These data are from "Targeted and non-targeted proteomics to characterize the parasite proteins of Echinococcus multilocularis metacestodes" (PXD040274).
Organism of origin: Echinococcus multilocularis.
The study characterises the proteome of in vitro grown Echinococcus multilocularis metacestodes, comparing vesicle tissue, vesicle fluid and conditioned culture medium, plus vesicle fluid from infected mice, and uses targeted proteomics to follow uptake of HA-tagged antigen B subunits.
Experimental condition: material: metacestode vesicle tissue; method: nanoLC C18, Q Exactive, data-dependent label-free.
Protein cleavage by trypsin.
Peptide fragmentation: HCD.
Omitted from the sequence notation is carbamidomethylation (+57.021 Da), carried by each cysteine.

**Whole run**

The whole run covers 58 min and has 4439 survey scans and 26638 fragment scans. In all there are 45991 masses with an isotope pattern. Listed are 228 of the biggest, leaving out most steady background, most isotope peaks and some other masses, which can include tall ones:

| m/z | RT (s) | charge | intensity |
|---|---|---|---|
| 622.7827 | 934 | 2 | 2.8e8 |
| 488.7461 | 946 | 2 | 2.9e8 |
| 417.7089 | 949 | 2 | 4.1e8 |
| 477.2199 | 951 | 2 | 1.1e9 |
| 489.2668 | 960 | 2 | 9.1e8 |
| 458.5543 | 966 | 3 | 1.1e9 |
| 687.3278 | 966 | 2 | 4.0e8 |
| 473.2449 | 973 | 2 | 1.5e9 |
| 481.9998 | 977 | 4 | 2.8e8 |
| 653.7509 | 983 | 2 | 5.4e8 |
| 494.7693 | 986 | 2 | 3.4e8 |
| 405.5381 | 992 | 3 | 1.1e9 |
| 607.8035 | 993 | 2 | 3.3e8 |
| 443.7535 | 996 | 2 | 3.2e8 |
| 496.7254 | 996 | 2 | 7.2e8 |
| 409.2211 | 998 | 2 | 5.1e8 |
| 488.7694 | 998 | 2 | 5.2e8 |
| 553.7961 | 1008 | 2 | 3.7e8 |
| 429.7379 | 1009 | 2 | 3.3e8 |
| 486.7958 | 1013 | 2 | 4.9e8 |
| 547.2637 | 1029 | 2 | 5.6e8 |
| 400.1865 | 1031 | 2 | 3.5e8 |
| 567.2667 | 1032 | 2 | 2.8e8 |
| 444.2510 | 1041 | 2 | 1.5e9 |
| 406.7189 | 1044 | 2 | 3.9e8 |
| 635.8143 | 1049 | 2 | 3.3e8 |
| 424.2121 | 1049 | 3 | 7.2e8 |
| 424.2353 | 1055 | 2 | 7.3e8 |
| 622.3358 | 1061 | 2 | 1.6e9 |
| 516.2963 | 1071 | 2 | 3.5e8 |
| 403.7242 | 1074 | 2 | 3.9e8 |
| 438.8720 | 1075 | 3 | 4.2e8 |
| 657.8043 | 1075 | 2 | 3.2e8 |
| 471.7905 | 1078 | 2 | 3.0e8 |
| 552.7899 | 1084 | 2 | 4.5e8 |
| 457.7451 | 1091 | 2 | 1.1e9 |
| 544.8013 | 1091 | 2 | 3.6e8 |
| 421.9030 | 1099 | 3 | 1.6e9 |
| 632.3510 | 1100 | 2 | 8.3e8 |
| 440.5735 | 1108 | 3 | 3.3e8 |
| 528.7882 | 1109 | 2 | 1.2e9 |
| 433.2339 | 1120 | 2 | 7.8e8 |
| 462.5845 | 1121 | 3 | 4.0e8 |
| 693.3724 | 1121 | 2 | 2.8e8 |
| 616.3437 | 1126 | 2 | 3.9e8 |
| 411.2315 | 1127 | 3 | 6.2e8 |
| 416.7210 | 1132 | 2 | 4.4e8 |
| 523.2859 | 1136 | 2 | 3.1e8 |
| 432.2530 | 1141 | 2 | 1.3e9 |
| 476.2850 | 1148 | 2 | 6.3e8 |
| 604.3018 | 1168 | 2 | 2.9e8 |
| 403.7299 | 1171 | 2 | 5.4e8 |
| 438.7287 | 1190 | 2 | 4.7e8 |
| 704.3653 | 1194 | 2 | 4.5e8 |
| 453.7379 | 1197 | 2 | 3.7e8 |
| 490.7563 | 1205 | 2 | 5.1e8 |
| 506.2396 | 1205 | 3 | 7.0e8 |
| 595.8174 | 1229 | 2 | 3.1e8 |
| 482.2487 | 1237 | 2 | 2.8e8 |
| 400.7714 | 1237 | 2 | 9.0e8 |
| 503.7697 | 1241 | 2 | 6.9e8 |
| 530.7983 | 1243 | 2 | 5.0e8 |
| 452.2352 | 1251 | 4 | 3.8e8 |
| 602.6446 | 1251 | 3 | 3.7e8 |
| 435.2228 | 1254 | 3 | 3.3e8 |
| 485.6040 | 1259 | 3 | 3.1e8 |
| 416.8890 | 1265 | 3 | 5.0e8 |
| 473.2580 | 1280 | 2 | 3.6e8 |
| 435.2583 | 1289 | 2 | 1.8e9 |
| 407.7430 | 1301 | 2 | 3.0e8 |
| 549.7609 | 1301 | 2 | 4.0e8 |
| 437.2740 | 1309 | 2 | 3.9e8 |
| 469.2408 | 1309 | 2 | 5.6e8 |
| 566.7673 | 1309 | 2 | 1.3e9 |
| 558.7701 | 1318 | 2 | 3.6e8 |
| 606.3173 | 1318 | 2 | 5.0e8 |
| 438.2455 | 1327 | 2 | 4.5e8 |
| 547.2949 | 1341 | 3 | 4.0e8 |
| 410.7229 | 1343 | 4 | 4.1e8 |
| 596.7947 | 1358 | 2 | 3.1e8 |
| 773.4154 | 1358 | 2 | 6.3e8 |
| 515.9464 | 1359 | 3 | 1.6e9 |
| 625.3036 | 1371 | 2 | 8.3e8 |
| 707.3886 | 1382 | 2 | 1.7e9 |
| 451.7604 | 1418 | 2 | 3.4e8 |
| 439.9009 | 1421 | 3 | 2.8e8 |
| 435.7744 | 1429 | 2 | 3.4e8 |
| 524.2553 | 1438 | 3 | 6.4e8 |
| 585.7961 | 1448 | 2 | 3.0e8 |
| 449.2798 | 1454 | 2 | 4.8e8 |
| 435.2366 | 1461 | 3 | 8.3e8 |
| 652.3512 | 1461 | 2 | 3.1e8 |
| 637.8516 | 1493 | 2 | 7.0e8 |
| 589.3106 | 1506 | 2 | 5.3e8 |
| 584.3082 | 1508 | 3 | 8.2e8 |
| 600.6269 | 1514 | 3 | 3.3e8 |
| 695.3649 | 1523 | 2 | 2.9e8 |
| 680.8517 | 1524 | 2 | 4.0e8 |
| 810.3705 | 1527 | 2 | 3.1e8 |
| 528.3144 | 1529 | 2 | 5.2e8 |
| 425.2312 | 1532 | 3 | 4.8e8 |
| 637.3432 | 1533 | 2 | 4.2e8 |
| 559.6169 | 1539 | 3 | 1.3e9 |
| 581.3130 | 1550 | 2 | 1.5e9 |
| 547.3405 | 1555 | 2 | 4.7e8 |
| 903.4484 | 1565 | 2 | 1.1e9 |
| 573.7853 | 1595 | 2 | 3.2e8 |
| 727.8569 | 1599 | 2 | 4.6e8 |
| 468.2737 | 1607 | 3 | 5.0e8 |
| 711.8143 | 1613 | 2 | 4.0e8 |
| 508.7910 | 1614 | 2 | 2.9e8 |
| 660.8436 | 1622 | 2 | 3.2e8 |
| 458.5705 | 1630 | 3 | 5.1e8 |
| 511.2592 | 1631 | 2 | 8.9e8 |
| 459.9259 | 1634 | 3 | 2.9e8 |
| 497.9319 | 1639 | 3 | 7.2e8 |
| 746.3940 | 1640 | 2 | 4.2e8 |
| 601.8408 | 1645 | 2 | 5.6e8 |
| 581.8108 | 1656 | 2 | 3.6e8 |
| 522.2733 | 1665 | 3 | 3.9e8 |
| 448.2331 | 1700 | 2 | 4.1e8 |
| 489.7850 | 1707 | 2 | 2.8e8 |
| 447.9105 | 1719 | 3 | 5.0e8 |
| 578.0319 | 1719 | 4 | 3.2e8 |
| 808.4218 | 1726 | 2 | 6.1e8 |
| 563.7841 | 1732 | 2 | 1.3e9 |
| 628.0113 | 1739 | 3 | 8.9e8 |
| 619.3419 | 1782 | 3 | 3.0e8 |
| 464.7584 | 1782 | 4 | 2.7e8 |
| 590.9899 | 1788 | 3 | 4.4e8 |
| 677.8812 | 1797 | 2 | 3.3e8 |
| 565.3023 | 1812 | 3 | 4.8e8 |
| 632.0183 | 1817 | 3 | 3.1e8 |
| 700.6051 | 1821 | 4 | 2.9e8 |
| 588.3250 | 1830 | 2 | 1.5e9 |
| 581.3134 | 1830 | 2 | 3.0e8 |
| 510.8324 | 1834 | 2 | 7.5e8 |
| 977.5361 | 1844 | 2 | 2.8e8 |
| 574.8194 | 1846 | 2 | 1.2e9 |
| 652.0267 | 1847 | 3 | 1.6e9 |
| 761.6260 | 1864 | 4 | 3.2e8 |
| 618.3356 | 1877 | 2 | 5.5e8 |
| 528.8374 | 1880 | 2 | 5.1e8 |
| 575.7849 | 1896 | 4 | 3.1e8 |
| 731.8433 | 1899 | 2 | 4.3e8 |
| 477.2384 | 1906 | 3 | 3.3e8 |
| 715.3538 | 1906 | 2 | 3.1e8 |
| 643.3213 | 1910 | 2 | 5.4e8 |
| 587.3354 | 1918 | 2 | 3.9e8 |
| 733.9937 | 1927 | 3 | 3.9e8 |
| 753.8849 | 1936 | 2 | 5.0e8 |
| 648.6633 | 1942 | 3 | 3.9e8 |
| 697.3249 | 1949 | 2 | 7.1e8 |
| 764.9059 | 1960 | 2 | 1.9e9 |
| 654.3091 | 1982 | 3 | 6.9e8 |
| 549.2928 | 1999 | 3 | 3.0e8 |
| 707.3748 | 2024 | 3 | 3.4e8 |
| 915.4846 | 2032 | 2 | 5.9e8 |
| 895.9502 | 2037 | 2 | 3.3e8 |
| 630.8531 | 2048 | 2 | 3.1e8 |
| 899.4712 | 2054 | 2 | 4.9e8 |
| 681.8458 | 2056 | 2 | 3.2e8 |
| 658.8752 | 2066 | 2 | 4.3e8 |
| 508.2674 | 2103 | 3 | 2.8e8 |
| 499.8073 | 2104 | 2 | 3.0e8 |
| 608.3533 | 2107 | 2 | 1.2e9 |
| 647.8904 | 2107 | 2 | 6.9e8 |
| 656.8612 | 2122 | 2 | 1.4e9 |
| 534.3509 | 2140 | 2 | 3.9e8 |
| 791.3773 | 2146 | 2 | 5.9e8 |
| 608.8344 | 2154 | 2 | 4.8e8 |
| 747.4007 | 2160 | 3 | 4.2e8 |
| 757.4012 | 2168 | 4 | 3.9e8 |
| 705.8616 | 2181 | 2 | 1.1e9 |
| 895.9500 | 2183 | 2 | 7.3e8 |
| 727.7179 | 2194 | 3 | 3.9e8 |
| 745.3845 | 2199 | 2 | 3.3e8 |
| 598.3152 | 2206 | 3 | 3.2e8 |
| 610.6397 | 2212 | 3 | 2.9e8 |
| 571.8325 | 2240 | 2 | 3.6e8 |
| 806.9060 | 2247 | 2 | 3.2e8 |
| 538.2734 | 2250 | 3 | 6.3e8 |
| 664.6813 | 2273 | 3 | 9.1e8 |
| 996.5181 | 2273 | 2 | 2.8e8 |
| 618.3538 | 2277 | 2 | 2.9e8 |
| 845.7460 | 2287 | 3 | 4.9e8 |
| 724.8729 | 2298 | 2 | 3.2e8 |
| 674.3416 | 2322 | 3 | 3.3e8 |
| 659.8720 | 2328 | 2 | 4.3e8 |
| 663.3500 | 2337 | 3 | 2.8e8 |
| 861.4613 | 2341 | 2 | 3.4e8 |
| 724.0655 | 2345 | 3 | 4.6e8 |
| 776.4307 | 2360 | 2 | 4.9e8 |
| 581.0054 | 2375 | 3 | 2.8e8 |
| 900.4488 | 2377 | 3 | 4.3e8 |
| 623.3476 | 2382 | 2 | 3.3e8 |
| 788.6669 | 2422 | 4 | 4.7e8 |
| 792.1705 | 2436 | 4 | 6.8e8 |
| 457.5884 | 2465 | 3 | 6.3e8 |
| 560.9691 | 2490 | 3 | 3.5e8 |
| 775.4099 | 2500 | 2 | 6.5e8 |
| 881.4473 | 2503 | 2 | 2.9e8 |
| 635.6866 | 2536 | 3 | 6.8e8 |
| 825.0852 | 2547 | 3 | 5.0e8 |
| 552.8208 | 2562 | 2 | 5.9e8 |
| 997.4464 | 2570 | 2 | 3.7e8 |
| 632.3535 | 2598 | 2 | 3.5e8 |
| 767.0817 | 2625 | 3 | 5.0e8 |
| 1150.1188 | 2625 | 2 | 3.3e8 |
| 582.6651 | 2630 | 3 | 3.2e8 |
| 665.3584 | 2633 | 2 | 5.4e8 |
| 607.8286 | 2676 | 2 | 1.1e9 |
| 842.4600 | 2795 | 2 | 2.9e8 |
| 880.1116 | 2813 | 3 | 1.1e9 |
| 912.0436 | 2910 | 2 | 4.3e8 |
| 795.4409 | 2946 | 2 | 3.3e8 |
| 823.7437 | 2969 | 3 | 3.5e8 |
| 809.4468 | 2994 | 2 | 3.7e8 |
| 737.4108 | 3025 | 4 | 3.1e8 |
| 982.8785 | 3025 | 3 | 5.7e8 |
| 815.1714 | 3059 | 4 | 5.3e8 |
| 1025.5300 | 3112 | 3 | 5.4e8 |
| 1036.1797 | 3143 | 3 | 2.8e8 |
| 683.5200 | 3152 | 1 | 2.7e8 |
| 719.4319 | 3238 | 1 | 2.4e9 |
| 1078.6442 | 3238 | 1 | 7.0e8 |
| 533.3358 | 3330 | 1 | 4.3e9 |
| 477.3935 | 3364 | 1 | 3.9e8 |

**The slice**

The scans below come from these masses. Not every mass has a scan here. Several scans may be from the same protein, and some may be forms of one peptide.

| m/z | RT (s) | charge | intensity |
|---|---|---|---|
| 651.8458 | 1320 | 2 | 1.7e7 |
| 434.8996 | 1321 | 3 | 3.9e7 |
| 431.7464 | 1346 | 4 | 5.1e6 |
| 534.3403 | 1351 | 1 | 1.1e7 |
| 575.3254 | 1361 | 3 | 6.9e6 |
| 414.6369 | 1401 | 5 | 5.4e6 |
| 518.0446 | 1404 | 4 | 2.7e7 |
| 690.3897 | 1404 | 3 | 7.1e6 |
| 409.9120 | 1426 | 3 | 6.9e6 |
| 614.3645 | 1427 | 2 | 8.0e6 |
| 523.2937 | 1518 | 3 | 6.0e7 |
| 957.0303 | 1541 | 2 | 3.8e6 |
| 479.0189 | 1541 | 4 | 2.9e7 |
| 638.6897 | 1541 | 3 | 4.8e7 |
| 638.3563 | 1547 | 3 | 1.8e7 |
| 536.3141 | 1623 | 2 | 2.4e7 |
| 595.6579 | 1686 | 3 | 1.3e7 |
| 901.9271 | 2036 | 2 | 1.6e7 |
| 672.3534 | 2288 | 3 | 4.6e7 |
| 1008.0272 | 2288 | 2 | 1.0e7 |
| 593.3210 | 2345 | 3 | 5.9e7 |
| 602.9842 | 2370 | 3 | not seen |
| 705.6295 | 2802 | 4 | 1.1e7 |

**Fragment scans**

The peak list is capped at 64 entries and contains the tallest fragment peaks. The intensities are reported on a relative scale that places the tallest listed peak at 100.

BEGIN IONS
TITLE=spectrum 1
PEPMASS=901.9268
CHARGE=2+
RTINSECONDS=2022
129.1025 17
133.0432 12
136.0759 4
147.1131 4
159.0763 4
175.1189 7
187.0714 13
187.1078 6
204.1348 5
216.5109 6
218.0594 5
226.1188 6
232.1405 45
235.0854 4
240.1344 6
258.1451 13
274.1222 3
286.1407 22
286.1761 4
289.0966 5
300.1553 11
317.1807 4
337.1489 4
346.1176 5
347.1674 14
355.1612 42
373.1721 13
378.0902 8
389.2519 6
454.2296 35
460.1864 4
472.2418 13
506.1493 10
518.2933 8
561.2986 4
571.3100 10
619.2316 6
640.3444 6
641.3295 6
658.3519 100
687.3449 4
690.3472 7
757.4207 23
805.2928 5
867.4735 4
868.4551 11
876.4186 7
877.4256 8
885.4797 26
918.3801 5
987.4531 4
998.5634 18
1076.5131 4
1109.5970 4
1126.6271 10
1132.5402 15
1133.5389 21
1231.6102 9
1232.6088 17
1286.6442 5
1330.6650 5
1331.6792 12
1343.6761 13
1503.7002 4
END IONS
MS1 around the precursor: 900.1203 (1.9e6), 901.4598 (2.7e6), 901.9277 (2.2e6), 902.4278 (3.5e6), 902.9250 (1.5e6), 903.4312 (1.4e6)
Matched peaks:
y1 +R: 175.1189
y2 +G: 232.1405
y3 +D: 347.1674
y5 +TI: 561.2986
y6 +P: 658.3519
y7 +V: 757.4207
y8 +Q: 885.4797
y9 +I: 998.5634
y10 +Q: 1126.6271
y11 +C: 1286.6442
y12 +G: 1343.6761
y13 +C: 1503.7002
b2 +DA: 187.0714
b3 +L: 300.1553
b4 +C: 460.1864
b7 +GCQ: 805.2928
b8 +I: 918.3801
y6-18: 640.3444
y6-17: 641.3295
y8-18: 867.4735
y8-17: 868.4551
y10-17: 1109.5970
a2: 159.0763
int(CG): 218.0594
int(LC): 274.1222
int(IDG): 286.1407
int(CQ): 289.0966
int(GCQ): 346.1176
int(CGC): 378.0902
int(CGCQ): 506.1493
imm(C(cam)): 133.0432
Candidate peptides: {"DALCGCQIQVPTIDGR": "99%"}
Source protein: DnaJ homolog subfamily B member 13 (A0A068Y8S0)

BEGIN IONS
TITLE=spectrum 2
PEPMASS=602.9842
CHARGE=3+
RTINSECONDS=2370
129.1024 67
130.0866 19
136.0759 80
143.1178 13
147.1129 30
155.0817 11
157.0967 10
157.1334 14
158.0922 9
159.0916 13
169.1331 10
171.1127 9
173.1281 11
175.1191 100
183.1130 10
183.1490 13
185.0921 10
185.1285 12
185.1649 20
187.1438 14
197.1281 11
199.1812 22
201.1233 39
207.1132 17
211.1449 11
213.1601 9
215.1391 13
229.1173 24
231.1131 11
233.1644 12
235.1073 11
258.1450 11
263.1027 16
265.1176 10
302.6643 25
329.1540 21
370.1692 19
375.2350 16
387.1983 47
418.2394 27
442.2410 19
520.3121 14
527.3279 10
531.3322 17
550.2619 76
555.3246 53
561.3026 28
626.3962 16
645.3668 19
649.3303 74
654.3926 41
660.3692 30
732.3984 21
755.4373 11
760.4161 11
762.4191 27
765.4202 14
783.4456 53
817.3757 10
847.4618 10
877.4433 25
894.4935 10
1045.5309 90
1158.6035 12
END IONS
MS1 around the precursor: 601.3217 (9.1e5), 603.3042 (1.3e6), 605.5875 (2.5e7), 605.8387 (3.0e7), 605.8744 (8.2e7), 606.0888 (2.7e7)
Matched peaks:
y1 +R: 175.1191
y3 +PD: 387.1983
y4 +Y: 550.2619
y5 +V: 649.3303
y6 +I: 762.4191
y7 +D: 877.4433
b3 +RGD: 329.1540
b4 +I: 442.2410
b5 +I: 555.3246
b6 +V: 654.3926
b9 +EFD: 1045.5309
y1-17: 158.0922
y3-17: 370.1692
b7-18: 765.4202
a5: 527.3279
a6: 626.3962
int(IV-28): 185.1649
int(DI-28): 201.1233
int(IV): 213.1601
int(DI): 229.1173
int(FD-28): 235.1073
int(FD): 263.1027
imm(Y): 136.0759
Candidate peptides: {"RGDIIVEFDIVYPDR": "99%"}
Source protein: DnaJ homolog subfamily B member 13 (A0A068Y8S0)

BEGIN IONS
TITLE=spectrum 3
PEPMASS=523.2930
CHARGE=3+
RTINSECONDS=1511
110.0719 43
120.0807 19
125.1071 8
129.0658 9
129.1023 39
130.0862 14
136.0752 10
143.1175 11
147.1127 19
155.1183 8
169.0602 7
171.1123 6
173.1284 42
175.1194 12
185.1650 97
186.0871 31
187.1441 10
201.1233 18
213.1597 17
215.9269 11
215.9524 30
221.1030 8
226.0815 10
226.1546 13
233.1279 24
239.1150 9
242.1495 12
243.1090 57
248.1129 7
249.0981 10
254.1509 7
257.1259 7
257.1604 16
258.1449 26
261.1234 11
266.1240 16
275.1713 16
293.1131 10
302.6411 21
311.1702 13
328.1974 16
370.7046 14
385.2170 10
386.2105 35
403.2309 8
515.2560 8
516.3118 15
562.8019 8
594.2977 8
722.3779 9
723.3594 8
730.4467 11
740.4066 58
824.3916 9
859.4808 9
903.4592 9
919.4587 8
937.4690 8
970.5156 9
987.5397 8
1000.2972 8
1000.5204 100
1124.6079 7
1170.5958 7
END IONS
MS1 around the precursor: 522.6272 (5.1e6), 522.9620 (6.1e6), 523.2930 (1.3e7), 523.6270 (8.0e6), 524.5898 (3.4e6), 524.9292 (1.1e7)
Matched peaks:
y1 +R: 175.1194
y3 +PN: 386.2105
y4 +E: 515.2560
y6 +PK: 740.4066
y6(2+): 370.7046
y7 +Y: 903.4592
y8 +P: 1000.5204
b2 +VI: 213.1597
a2: 185.1650
int(GQG): 243.1090
imm(Y): 136.0752
Candidate peptides: {"VIGQGLPYPKEPNR": "99%"}
Source protein: DnaJ homolog subfamily B member 13 (A0A068Y8S0)

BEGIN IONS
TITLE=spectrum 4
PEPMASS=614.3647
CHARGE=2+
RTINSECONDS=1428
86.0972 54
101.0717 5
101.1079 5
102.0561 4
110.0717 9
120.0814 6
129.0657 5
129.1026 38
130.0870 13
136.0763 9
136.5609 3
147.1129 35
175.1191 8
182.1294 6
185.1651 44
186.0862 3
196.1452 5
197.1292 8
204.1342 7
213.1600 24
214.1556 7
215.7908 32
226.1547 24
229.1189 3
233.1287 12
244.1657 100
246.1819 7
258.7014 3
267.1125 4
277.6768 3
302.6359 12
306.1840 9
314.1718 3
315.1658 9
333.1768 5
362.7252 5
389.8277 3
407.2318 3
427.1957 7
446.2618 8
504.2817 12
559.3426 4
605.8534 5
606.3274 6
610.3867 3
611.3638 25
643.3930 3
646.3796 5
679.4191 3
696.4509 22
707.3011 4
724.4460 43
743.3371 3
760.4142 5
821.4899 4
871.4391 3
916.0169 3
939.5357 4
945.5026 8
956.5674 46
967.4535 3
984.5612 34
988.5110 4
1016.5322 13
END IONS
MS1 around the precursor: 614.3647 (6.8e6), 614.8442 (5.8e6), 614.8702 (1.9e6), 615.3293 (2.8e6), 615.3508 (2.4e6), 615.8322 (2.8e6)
Matched peaks:
y1 +K: 147.1129
y2 +P: 244.1657
y3 +Y: 407.2318
y4 +P: 504.2817
b5(2+): 277.6768
b6 +G: 611.3638
b6(2+): 306.1840
b7 +L: 724.4460
b7(2+): 362.7252
b8 +P: 821.4899
b9 +Y: 984.5612
y1-18: 129.1026
y1-17: 130.0870
y2-18: 226.1547
a7: 696.4509
a9: 956.5674
precursor-17(2+): 605.8534
int(GQ): 186.0862
imm(L/I): 86.0972
imm(Q): 101.0717
imm(K): 101.1079
imm(Y): 136.0763
Candidate peptides: {"RVIGQGLPYPK": "99%"}
Source protein: DnaJ homolog subfamily B member 13 (A0A068Y8S0)
Likely co-fragmented peptide: VLAGQNSLIEGK [z=2] - y2 204.1342, b2 213.1600, y3 333.1768, y4 446.2618, y5 559.3426, y6 646.3796, y9 945.5026, y10 1016.5322

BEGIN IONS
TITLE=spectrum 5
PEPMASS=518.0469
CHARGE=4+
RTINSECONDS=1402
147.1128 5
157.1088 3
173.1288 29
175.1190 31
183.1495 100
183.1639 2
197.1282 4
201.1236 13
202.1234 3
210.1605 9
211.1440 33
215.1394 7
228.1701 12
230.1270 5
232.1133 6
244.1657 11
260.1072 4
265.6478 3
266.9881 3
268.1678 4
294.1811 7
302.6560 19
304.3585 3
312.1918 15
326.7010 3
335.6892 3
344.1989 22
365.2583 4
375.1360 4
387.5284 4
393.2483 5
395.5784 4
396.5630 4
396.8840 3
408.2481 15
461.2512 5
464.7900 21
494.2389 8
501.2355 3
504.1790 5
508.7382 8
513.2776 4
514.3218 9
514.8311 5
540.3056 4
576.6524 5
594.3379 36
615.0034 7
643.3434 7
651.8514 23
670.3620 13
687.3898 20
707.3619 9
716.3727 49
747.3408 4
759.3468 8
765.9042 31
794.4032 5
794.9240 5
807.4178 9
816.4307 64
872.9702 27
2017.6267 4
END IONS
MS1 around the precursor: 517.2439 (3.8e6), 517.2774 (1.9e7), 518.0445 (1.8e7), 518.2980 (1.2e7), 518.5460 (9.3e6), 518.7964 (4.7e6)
Matched peaks:
y1 +R: 175.1190
y6: 687.3898
y6(2+): 344.1989
y7(2+) +K: 408.2481
y8(2+) +I: 464.7900
y9(2+) +V: 514.3218
y10(2+) +C: 594.3379
y10(3+): 396.5630
y11(2+) +D: 651.8514
y12(2+) +E: 716.3727
y13(2+) +V: 765.9042
y14(2+) +T: 816.4307
y15(2+) +L: 872.9702
y16(4+) +P: 461.2512
b2 +KV: 228.1701
y1-18: 157.1088
y6-17: 670.3620
y6-17(2+): 335.6892
y11-17(2+): 643.3434
y12-18(2+): 707.3619
y14-18(2+): 807.4178
b2-18: 210.1605
b2-17: 211.1440
int(TV-28): 173.1288
int(VP): 197.1282
int(TV): 201.1236
int(LT): 215.1394
int(CV-28): 232.1133
int(CV): 260.1072
int(PLT-18): 294.1811
int(PLT): 312.1918
int(DCV): 375.1360
int(VEDC): 504.1790
int(PGTTR): 513.2776
int(PLTVE): 540.3056
Candidate peptides: {"KVPLTVEDCVIKPGTTRR": "99%"}
Source protein: DnaJ homolog subfamily B member 13 (A0A068Y8S0)

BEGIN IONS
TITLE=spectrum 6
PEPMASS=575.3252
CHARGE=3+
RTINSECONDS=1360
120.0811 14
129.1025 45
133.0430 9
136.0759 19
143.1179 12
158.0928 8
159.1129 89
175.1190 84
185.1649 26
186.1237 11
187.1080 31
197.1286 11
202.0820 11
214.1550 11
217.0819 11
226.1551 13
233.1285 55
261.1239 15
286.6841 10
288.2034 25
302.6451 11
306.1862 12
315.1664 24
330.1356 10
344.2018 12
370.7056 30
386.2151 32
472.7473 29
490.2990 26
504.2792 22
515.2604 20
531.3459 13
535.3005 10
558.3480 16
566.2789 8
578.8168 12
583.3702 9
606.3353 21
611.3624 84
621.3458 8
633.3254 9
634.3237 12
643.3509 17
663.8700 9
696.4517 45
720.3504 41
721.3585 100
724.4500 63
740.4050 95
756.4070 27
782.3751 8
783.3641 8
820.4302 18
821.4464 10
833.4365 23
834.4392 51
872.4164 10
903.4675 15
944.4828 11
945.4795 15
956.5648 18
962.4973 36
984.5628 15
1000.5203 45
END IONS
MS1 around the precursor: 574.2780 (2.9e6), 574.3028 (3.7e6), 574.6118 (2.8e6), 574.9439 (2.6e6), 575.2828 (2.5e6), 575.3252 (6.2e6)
Relative to scan 3, this peptide measures about 156.10 Da heavier. Shared peaks include scan 3's y1, y3, y4, y6, y6(2+), y7 and y8.
Matched peaks:
y1 +R: 175.1190
y3 +PN: 386.2151
y4 +E: 515.2604
y5 +K: 643.3509
y6 +P: 740.4050
y6(2+): 370.7056
y7 +Y: 903.4675
y8 +P: 1000.5203
b6: 611.3624
b6(2+): 306.1862
b7 +L: 724.4500
b9 +PY: 984.5628
y1-17: 158.0928
b2-17(2+): 120.0811
a6: 583.3702
a7: 696.4517
a9: 956.5648
imm(Y): 136.0759
Candidate peptides: {"RVIGQGLPYPKEPNR": "99%"}
Source protein: DnaJ homolog subfamily B member 13 (A0A068Y8S0)

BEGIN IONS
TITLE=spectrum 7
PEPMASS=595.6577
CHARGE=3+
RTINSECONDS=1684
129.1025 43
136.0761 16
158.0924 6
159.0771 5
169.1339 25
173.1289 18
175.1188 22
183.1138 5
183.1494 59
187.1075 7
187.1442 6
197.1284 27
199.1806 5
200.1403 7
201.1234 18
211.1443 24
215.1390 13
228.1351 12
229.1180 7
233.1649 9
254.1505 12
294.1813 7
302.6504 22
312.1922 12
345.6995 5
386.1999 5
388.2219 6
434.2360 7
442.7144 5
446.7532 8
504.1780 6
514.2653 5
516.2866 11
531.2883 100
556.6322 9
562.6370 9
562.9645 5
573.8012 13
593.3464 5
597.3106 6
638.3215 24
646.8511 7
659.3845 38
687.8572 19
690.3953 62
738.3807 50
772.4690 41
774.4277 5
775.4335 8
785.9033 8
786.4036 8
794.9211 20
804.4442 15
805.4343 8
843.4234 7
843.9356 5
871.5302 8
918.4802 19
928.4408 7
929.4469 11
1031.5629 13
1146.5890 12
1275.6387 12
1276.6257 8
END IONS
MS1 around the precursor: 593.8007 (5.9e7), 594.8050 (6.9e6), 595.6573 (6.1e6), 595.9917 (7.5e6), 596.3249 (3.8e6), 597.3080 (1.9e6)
Matched peaks:
y1 +R: 175.1188
y4 +GTT: 434.2360
y5 +P: 531.2883
y6 +K: 659.3845
y7 +I: 772.4690
y8 +V: 871.5302
y9 +C: 1031.5629
y9(2+): 516.2866
y10 +D: 1146.5890
y10(2+): 573.8012
y11 +E: 1275.6387
y11(2+): 638.3215
y12(2+) +V: 687.8572
y13(2+) +T: 738.3807
y14(2+) +L: 794.9211
y15(3+) +P: 562.6370
b2 +VP: 197.1284
y1-17: 158.0924
y5-17: 514.2653
y14-17(2+): 786.4036
a2: 169.1339
int(GT): 159.0771
int(TV-28): 173.1289
int(TV-18): 183.1138
int(PL-28): 183.1494
int(LT-28): 187.1442
int(TV): 201.1234
int(PL): 211.1443
int(LT): 215.1390
int(VE): 229.1180
int(PLT-18): 294.1813
int(PLT): 312.1922
int(VEDC): 504.1780
Candidate peptides: {"VPLTVEDCVIKPGTTR": "99%"}
Source protein: DnaJ homolog subfamily B member 13 (A0A068Y8S0)

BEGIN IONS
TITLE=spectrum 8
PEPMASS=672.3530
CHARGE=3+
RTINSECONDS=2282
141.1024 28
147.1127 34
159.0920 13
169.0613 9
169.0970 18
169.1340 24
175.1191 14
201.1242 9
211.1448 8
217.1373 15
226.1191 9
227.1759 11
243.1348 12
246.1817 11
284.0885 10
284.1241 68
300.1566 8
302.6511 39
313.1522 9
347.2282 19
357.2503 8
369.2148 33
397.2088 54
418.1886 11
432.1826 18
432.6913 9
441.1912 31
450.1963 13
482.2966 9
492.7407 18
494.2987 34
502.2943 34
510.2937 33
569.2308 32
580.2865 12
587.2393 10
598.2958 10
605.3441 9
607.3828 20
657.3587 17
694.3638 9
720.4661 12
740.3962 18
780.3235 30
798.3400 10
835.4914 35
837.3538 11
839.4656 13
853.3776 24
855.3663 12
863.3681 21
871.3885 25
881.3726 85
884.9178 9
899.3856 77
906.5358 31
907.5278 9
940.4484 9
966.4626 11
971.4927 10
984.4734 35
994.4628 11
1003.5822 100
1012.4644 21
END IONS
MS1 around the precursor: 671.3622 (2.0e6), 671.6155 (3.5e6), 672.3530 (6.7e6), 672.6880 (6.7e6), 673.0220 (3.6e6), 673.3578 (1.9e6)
Matched peaks:
y1 +K: 147.1127
y2 +V: 246.1817
y3 +T: 347.2282
y4 +F: 494.2987
y5 +I: 607.3828
y6 +I: 720.4661
y7 +D: 835.4914
y8 +A: 906.5358
y9 +P: 1003.5822
y9(2+): 502.2943
b5: 587.2393
b7 +PN: 798.3400
b8 +T: 899.3856
b8(2+): 450.1963
b9 +I: 1012.4644
b2-18: 169.0613
b3-18: 284.0885
b5-18: 569.2308
b7-18: 780.3235
b8-18: 881.3726
b8-18(2+): 441.1912
b9-18: 994.4628
a8: 871.3885
a9: 984.4734
int(PA-28): 141.1024
int(PA): 169.0970
int(TV): 201.1242
int(IP): 211.1448
int(II): 227.1759
int(PAD): 284.1241
int(ADI): 300.1566
int(PNT): 313.1522
int(IPAD): 397.2088
int(PADII): 510.2937
int(PADIIF): 657.3587
Candidate peptides: {"EGDERPNTIPADIIFTVK": "99%"}
Source protein: DnaJ homolog subfamily B member 13 (A0A068Y8S0)

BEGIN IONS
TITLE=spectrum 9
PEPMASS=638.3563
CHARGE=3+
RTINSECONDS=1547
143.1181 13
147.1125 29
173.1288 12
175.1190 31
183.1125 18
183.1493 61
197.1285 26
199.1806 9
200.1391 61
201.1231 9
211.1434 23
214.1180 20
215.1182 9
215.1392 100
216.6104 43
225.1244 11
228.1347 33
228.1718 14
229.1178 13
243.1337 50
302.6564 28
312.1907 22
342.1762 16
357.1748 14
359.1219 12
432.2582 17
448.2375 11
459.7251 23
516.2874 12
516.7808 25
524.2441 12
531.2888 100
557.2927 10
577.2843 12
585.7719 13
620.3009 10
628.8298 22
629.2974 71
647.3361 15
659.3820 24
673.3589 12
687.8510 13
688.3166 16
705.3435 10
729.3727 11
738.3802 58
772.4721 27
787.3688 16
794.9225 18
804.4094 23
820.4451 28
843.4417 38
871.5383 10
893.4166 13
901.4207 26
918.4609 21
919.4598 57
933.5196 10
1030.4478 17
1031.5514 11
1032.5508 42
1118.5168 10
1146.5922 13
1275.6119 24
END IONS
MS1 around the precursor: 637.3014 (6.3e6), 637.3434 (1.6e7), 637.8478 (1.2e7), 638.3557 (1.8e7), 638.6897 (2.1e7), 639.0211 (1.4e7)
Relative to scan 7, the neutral mass is about 128.10 Da heavier. Shared peaks include that scan's y7, y8, y9, y9(2+), y10, y12(2+), y13(2+) and y14(2+).
Matched peaks:
y1 +R: 175.1190
y5: 531.2888
y6 +K: 659.3820
y7 +I: 772.4721
y8 +V: 871.5383
y9 +C: 1031.5514
y9(2+): 516.2874
y10 +D: 1146.5922
y12(2+) +VE: 687.8510
y13(2+) +T: 738.3802
y14(2+) +L: 794.9225
y15(2+) +P: 843.4417
b2 +KV: 228.1718
y13-18(2+): 729.3727
b2-17: 211.1434
int(PLT): 312.1907
int(PGTT): 357.1748
Candidate peptides: {"KVPLTVEDCVIKPGTTR": "95%"}
Source protein: DnaJ homolog subfamily B member 13 (A0A068Y8S0)

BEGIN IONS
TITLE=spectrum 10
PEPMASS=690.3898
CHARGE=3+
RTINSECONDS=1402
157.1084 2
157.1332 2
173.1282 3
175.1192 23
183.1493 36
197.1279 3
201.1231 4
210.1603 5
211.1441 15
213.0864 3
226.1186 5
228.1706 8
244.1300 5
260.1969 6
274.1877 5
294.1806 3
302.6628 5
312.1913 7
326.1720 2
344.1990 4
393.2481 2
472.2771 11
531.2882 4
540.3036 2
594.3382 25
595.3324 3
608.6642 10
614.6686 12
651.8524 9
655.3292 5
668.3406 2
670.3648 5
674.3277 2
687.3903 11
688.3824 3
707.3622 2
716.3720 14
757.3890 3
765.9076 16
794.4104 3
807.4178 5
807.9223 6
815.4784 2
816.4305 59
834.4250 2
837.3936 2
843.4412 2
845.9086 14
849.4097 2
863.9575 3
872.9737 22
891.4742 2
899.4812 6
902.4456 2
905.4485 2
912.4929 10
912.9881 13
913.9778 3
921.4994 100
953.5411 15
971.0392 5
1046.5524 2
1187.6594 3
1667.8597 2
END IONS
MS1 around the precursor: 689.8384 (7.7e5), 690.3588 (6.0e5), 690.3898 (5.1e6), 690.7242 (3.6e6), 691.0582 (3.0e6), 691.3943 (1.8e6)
The same neutral mass as scan 5, in a different charge state and at about the same time. Shared peaks include that scan's y6, y6(2+), y10(2+), y11(2+), y12(2+), y13(2+), y14(2+) and y15(2+).
Matched peaks:
y1 +R: 175.1192
y6: 687.3903
y6(2+): 344.1990
y7 +K: 815.4784
y10 +CVI: 1187.6594
y10(2+): 594.3382
y11(2+) +D: 651.8524
y12(2+) +E: 716.3720
y13(2+) +V: 765.9076
y14(2+) +T: 816.4305
y15(2+) +L: 872.9737
y16(2+) +P: 921.4994
y16(3+): 614.6686
y17(2+) +V: 971.0392
b2 +KV: 228.1706
y1-18: 157.1084
y6-17: 670.3648
y12-18(2+): 707.3622
y13-17(2+): 757.3890
y14-17(2+): 807.9223
y16-18(2+): 912.4929
y16-17(2+): 912.9881
b2-18: 210.1603
b2-17: 211.1441
int(TV-28): 173.1282
int(VP): 197.1279
int(TV): 201.1231
int(PLT-18): 294.1806
int(PLT): 312.1913
int(PLTVE): 540.3036
int(PLTVED): 655.3292
Candidate peptides: {"KVPLTVEDCVIKPGTTRR": "99%"}
Source protein: DnaJ homolog subfamily B member 13 (A0A068Y8S0)

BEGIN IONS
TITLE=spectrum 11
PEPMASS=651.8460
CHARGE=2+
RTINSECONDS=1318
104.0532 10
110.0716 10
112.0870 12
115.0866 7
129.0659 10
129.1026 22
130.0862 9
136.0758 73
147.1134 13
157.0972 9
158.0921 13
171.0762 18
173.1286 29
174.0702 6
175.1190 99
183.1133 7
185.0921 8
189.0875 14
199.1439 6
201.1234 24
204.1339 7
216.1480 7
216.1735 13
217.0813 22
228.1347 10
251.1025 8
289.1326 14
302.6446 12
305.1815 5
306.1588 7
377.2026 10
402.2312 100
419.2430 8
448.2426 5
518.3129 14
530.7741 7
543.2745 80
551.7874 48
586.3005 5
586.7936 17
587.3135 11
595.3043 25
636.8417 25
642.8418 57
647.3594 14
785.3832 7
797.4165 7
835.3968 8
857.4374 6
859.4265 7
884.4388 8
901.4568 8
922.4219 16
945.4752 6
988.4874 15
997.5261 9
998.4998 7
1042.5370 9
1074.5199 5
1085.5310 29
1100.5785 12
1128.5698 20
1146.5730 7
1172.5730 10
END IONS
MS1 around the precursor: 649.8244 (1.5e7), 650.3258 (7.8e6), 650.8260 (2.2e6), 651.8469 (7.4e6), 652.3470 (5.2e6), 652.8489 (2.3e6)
Matched peaks:
y1 +R: 175.1190
y2 +M: 306.1588
y3 +L: 419.2430
y4 +V: 518.3129
y5 +E: 647.3594
y6(2+) +R: 402.2312
y9(2+) +PSD: 551.7874
y10(2+) +S: 595.3043
b2 +IS: 201.1234
b7: 785.3832
b8 +V: 884.4388
b9 +L: 997.5261
b10 +M: 1128.5698
y1-17: 158.0921
y2-17: 289.1326
y7-17: 901.4568
y8-17: 988.4874
y9-17: 1085.5310
y9-17(2+): 543.2745
y10-17: 1172.5730
y10-18(2+): 586.3005
y10-17(2+): 586.7936
b2-18: 183.1133
a2: 173.1286
a10: 1100.5785
precursor-18(2+): 642.8418
int(SP-28): 157.0972
int(SP): 185.0921
imm(M): 104.0532
imm(R-17): 112.0870
Candidate peptides: {"ISPSDREVLMR": "99%"}
Source protein: DnaJ homolog subfamily B member 13 (A0A068Y8S0)
Likely co-fragmented peptide: TDYSSNWATEK [z=2] - y1 147.1134, b2 217.0813, y3 377.2026, y4 448.2426, y7 835.3968, y8 922.4219

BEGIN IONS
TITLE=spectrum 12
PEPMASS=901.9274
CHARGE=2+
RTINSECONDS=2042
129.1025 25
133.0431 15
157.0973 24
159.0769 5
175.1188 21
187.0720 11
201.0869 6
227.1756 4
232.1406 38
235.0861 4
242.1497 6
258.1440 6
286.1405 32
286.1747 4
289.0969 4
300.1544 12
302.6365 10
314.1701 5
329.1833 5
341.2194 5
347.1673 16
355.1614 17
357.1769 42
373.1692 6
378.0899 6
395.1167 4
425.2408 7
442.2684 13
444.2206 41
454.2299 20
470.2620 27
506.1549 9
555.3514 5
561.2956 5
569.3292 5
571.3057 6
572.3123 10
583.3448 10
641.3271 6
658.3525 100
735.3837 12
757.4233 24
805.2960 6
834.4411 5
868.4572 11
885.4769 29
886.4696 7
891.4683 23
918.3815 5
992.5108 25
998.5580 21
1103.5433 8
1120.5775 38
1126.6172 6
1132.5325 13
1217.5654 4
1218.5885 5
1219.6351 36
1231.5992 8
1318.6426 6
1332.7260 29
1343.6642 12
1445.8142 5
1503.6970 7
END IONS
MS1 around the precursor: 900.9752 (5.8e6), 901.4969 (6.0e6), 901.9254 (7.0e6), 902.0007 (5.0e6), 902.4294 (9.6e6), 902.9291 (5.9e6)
The same precursor as scan 1 and at about the same time. The peaks in common include that scan's y5, y6, y7, y8, y9, y10, y12 and y13.
Matched peaks:
y1 +R: 175.1188
y2 +G: 232.1406
y3 +D: 347.1673
y5 +TI: 561.2956
y6 +P: 658.3525
y7 +V: 757.4233
y8 +Q: 885.4769
y9 +I: 998.5580
y10 +Q: 1126.6172
y12 +GC: 1343.6642
y13 +C: 1503.6970
b2 +DA: 187.0720
b3 +L: 300.1544
b7: 805.2960
b8 +I: 918.3815
y6-17: 641.3271
y8-17: 868.4572
a2: 159.0769
int(IDG): 286.1405
int(IQV): 341.2194
int(CGC): 378.0899
imm(C(cam)): 133.0431
Candidate peptides: {"DALCGCQIQVPTIDGR": "99%"}
Source protein: DnaJ homolog subfamily B member 13 (A0A068Y8S0)

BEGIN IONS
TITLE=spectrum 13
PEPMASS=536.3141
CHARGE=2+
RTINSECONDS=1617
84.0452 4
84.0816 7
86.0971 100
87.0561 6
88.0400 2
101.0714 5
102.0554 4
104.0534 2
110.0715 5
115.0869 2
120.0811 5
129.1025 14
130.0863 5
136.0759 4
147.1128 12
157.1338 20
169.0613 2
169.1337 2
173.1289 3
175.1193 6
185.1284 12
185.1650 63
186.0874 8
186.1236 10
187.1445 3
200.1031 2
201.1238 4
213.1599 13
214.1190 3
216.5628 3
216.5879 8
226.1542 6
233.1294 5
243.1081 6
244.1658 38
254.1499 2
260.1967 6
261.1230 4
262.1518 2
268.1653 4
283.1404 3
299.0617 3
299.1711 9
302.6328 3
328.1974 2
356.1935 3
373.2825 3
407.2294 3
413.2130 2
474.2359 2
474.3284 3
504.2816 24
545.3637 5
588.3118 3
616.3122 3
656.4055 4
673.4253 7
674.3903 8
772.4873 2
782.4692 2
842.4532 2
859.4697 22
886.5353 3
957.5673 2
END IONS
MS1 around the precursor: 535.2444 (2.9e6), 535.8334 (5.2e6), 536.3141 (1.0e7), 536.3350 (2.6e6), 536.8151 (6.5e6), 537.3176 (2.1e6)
Relative to scan 4, the neutral mass is about 156.10 Da lighter. Shared peaks include scan 4's y1, y2, y3 and y4.
Matched peaks:
y1 +K: 147.1128
y2 +P: 244.1658
y3 +Y: 407.2294
y4 +P: 504.2816
y6 +GL: 674.3903
y8 +GQ: 859.4697
b2 +VI: 213.1599
y1-18: 129.1025
y1-17: 130.0863
y2-18: 226.1542
a2: 185.1650
int(GQ): 186.0874
int(PY-28): 233.1294
int(GQG): 243.1081
int(PY): 261.1230
int(GLP): 268.1653
int(IGQ): 299.1711
int(IGQG): 356.1935
imm(Q-17): 84.0452
imm(K-17): 84.0816
imm(L/I): 86.0971
imm(Q): 101.0714
imm(Y): 136.0759
Candidate peptides: {"VIGQGLPYPK": "99%"}
Source protein: DnaJ homolog subfamily B member 13 (A0A068Y8S0)

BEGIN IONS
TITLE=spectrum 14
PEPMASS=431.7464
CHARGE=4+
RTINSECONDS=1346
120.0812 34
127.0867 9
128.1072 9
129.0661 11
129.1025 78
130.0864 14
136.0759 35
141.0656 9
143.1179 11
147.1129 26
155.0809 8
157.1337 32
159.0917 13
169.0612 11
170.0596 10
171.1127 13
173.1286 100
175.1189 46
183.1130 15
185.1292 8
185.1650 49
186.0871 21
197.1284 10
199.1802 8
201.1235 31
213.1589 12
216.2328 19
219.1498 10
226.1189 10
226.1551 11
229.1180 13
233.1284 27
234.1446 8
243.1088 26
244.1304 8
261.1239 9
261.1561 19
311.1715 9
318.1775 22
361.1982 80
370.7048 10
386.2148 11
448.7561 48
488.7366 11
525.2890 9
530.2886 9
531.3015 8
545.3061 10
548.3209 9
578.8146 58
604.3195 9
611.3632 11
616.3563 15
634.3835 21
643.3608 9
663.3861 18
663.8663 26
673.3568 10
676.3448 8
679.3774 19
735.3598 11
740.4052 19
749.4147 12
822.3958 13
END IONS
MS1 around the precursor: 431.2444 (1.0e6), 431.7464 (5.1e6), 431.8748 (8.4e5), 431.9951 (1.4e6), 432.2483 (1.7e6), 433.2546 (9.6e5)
Compared with scan 3, this peptide measures about 156.10 Da heavier. Recurring here: that scan's b2 and y1. Shifted by that mass, divided by the ion's charge: scan 3's y6(2+) to 448.7561 (y7(2+) here).
Matched peaks:
y1 +R: 175.1189
y7(2+): 448.7561
y8(2+) +Y: 530.2886
y9(2+) +P: 578.8146
y9(3+): 386.2148
y11(2+) +GL: 663.8663
b2 +VI: 213.1589
y4-17: 525.2890
a2: 185.1650
int(GQG): 243.1088
imm(Y): 136.0759
Candidate peptides: {"VIGQGLPYPKEPNRR": "90%"}
Source protein: DnaJ homolog subfamily B member 13 (A0A068Y8S0)

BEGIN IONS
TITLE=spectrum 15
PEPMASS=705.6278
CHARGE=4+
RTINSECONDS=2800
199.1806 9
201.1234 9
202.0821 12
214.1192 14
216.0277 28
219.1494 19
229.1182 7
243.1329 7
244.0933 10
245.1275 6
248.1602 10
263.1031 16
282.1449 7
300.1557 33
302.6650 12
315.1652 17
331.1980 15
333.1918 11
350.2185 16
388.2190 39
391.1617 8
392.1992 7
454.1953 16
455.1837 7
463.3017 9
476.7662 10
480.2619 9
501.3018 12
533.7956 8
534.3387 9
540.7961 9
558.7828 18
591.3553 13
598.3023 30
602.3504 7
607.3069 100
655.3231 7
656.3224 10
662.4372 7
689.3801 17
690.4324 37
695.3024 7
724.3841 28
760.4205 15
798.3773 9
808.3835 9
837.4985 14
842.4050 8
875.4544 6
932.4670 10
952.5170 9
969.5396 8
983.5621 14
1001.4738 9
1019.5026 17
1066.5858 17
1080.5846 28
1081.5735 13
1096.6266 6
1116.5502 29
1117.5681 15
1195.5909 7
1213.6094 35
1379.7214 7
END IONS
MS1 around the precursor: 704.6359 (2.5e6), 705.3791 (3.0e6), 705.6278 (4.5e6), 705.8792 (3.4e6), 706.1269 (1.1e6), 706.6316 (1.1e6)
Matched peaks: -
Candidate peptides: none found

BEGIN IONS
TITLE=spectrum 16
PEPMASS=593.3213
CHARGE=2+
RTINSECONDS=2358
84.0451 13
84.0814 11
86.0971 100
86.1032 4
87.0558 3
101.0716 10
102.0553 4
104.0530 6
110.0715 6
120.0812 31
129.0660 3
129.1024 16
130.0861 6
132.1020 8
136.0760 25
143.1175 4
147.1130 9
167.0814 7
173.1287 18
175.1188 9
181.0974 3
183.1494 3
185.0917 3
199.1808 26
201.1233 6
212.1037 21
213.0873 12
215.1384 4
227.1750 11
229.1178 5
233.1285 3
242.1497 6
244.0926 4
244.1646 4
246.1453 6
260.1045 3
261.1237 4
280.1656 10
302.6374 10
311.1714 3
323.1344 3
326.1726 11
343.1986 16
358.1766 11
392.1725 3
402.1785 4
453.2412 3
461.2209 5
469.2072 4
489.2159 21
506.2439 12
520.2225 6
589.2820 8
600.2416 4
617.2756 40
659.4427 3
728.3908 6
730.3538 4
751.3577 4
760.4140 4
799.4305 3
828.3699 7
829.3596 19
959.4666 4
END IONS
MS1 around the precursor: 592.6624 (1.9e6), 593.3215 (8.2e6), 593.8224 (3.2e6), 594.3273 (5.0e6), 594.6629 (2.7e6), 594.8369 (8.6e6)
Matched peaks:
y1 +L: 132.1020
y2 +N: 246.1453
y3 +P: 343.1986
y8: 959.4666
b2 +IL: 227.1750
y2-17: 229.1178
y3-17: 326.1726
a2: 199.1808
int(PPY): 358.1766
int(PPYM): 489.2159
int(PYMQ): 520.2225
int(PPYMQ): 617.2756
imm(Q-17): 84.0451
imm(L/I): 86.0971
imm(N): 87.0558
imm(Q): 101.0716
imm(M): 104.0530
imm(Y): 136.0760
Candidate peptides: {"ILPPYMQPNL": "55%", "something else": "45%"}
Source protein: DnaJ homolog subfamily B member 13 (A0A068Y8S0), if the peptide is right

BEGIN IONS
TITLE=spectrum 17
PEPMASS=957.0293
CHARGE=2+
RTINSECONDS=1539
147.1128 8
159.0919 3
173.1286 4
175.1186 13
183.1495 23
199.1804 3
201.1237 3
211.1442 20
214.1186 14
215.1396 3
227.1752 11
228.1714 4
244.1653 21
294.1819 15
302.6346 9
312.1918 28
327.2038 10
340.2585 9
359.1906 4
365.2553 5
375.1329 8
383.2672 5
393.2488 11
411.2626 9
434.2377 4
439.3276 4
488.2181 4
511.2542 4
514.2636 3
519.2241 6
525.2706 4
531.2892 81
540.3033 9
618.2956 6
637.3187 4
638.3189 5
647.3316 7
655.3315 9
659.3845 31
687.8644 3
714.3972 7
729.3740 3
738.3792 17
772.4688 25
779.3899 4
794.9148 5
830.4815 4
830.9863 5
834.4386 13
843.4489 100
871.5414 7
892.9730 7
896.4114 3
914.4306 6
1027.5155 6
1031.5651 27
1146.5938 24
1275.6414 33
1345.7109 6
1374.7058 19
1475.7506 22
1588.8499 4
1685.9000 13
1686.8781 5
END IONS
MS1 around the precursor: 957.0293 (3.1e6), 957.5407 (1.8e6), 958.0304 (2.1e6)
The same neutral mass as scan 9, in a different charge state and at about the same time. The peaks in common include scan 9's y7, y8, y9, y10, y12(2+), y13(2+), y14(2+) and y15(2+).
Matched peaks:
y1 +R: 175.1186
y4 +GTT: 434.2377
y5 +P: 531.2892
y6 +K: 659.3845
y7 +I: 772.4688
y8 +V: 871.5414
y9 +C: 1031.5651
y10 +D: 1146.5938
y11 +E: 1275.6414
y11(2+): 638.3189
y12 +V: 1374.7058
y12(2+): 687.8644
y13 +T: 1475.7506
y13(2+): 738.3792
y14 +L: 1588.8499
y14(2+): 794.9148
y15 +P: 1685.9000
y15(2+): 843.4489
y16(2+) +V: 892.9730
b2 +KV: 228.1714
y5-17: 514.2636
y13-18(2+): 729.3740
y15-18(2+): 834.4386
b2-17: 211.1442
int(TV-28): 173.1286
int(TV): 201.1237
int(LT): 215.1396
int(PLT-18): 294.1819
int(PLT): 312.1918
int(DCV): 375.1329
int(VPLT): 411.2626
int(DCVI): 488.2181
int(PLTVE): 540.3033
int(PLTVED): 655.3315
Candidate peptides: {"KVPLTVEDCVIKPGTTR": "99%"}
Source protein: DnaJ homolog subfamily B member 13 (A0A068Y8S0)

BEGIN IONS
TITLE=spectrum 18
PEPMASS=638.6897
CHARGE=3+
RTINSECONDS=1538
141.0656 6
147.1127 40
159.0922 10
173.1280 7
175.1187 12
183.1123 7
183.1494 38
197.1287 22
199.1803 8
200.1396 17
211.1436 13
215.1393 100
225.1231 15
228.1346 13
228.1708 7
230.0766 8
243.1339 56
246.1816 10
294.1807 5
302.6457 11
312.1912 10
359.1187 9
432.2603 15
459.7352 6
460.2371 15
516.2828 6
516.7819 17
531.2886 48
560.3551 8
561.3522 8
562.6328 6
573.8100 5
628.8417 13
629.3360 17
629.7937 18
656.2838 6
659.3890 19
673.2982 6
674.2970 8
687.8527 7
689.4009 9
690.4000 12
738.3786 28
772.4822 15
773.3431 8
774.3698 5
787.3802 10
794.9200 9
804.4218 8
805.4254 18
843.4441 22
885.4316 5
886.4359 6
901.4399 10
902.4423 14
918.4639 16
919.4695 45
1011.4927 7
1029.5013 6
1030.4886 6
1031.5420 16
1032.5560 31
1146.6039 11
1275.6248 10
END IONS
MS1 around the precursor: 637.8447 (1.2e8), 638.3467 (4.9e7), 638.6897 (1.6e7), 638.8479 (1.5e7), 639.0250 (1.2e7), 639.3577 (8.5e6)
Matched peaks:
y1 +R: 175.1187
y5: 531.2886
y6 +K: 659.3890
y7 +I: 772.4822
y9(2+) +CV: 516.2828
y10 +D: 1146.6039
y10(2+): 573.8100
y11 +E: 1275.6248
y12(2+) +V: 687.8527
y13(2+) +T: 738.3786
y14(2+) +L: 794.9200
y15(2+) +P: 843.4441
y15(3+): 562.6328
b2 +KV: 228.1708
b2-17: 211.1436
int(PLT-18): 294.1807
int(PLT): 312.1912
y9(2+) 13C: 516.7819
Candidate peptides: {"KVPLTVEDCVIKPGTTR picked at isotope +1": "98%"}
Source protein: DnaJ homolog subfamily B member 13 (A0A068Y8S0)

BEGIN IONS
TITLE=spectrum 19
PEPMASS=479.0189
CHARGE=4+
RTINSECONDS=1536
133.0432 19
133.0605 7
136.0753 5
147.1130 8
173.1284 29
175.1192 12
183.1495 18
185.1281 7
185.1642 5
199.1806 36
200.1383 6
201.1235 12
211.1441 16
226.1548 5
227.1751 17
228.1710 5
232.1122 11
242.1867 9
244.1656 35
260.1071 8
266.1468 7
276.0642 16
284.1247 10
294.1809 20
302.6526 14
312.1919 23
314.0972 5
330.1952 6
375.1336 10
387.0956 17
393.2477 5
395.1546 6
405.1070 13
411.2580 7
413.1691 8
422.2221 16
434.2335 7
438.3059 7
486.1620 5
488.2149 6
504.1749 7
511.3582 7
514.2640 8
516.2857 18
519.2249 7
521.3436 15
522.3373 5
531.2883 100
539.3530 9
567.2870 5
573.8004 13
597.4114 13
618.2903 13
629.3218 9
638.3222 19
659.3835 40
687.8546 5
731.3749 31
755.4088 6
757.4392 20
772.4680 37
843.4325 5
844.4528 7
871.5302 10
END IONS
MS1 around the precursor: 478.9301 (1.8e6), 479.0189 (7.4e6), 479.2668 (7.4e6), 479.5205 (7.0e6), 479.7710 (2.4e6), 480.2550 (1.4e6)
Same neutral mass as scan 9, in a different charge state and at about the same time. Shared peaks include that scan's b2, y1, y5, y6, y7, y8, y9(2+) and y12(2+).
Matched peaks:
y1 +R: 175.1192
y4 +GTT: 434.2335
y5 +P: 531.2883
y5(2+): 266.1468
y6 +K: 659.3835
y6(2+): 330.1952
y7 +I: 772.4680
y8 +V: 871.5302
y9(2+) +C: 516.2857
y10(2+) +D: 573.8004
y11(2+) +E: 638.3222
y12(2+) +V: 687.8546
b2 +KV: 228.1710
b4 +PL: 438.3059
b5 +T: 539.3530
y5-17: 514.2640
y11-18(2+): 629.3218
b2-17: 211.1441
b5-18: 521.3436
a5: 511.3582
int(PLT-18): 294.1809
int(PLT): 312.1919
int(DCV): 375.1336
int(EDC-18): 387.0956
int(EDC): 405.1070
int(VPLT): 411.2580
int(DCVI): 488.2149
int(VEDC): 504.1749
imm(C(cam)): 133.0432
Candidate peptides: {"KVPLTVEDCVIKPGTTR": "99%"}
Source protein: DnaJ homolog subfamily B member 13 (A0A068Y8S0)

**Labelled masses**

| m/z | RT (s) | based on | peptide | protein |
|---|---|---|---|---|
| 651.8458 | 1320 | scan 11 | ISPSDREVLMR | DnaJ homolog subfamily B member 13 (A0A068Y8S0) |
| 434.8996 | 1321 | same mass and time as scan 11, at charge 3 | ISPSDREVLMR | DnaJ homolog subfamily B member 13 (A0A068Y8S0) |
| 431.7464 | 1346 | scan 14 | VIGQGLPYPKEPNRR | DnaJ homolog subfamily B member 13 (A0A068Y8S0) |
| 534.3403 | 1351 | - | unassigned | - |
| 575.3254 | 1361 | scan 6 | RVIGQGLPYPKEPNR | DnaJ homolog subfamily B member 13 (A0A068Y8S0) |
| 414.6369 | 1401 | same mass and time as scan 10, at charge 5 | KVPLTVEDCVIKPGTTRR | DnaJ homolog subfamily B member 13 (A0A068Y8S0) |
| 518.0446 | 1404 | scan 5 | KVPLTVEDCVIKPGTTRR | DnaJ homolog subfamily B member 13 (A0A068Y8S0) |
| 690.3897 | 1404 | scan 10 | KVPLTVEDCVIKPGTTRR | DnaJ homolog subfamily B member 13 (A0A068Y8S0) |
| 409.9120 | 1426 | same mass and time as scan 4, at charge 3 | RVIGQGLPYPK | DnaJ homolog subfamily B member 13 (A0A068Y8S0) |
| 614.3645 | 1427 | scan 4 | RVIGQGLPYPK | DnaJ homolog subfamily B member 13 (A0A068Y8S0) |
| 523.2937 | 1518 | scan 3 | VIGQGLPYPKEPNR | DnaJ homolog subfamily B member 13 (A0A068Y8S0) |
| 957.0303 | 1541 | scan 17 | KVPLTVEDCVIKPGTTR | DnaJ homolog subfamily B member 13 (A0A068Y8S0) |
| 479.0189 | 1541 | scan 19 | KVPLTVEDCVIKPGTTR | DnaJ homolog subfamily B member 13 (A0A068Y8S0) |
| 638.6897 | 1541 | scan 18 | KVPLTVEDCVIKPGTTR picked at isotope +1 | DnaJ homolog subfamily B member 13 (A0A068Y8S0) |
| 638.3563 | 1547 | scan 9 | KVPLTVEDCVIKPGTTR | DnaJ homolog subfamily B member 13 (A0A068Y8S0) |
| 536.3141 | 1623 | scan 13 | VIGQGLPYPK | DnaJ homolog subfamily B member 13 (A0A068Y8S0) |
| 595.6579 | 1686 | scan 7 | VPLTVEDCVIKPGTTR | DnaJ homolog subfamily B member 13 (A0A068Y8S0) |
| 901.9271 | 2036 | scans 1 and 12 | DALCGCQIQVPTIDGR | DnaJ homolog subfamily B member 13 (A0A068Y8S0) |
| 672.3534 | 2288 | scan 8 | EGDERPNTIPADIIFTVK | DnaJ homolog subfamily B member 13 (A0A068Y8S0) |
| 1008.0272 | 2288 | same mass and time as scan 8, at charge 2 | EGDERPNTIPADIIFTVK | DnaJ homolog subfamily B member 13 (A0A068Y8S0) |
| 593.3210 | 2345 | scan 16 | ILPPYMQPNL (uncertain) | DnaJ homolog subfamily B member 13 (A0A068Y8S0), if the peptide is right |
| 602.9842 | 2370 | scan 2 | RGDIIVEFDIVYPDR | DnaJ homolog subfamily B member 13 (A0A068Y8S0) |
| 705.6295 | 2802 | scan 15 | unassigned | - |

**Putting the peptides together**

- Scans 1, 2, 3, 4, 5, 6, 7, 8, 9, 10, 11, 12, 13, 14, 17, 18 and 19: 12 peptides of DnaJ homolog subfamily B member 13 (A0A068Y8S0). These scans cover residues 237-254 and 278-351 of its 361 residues. Scan 16 may belong here too.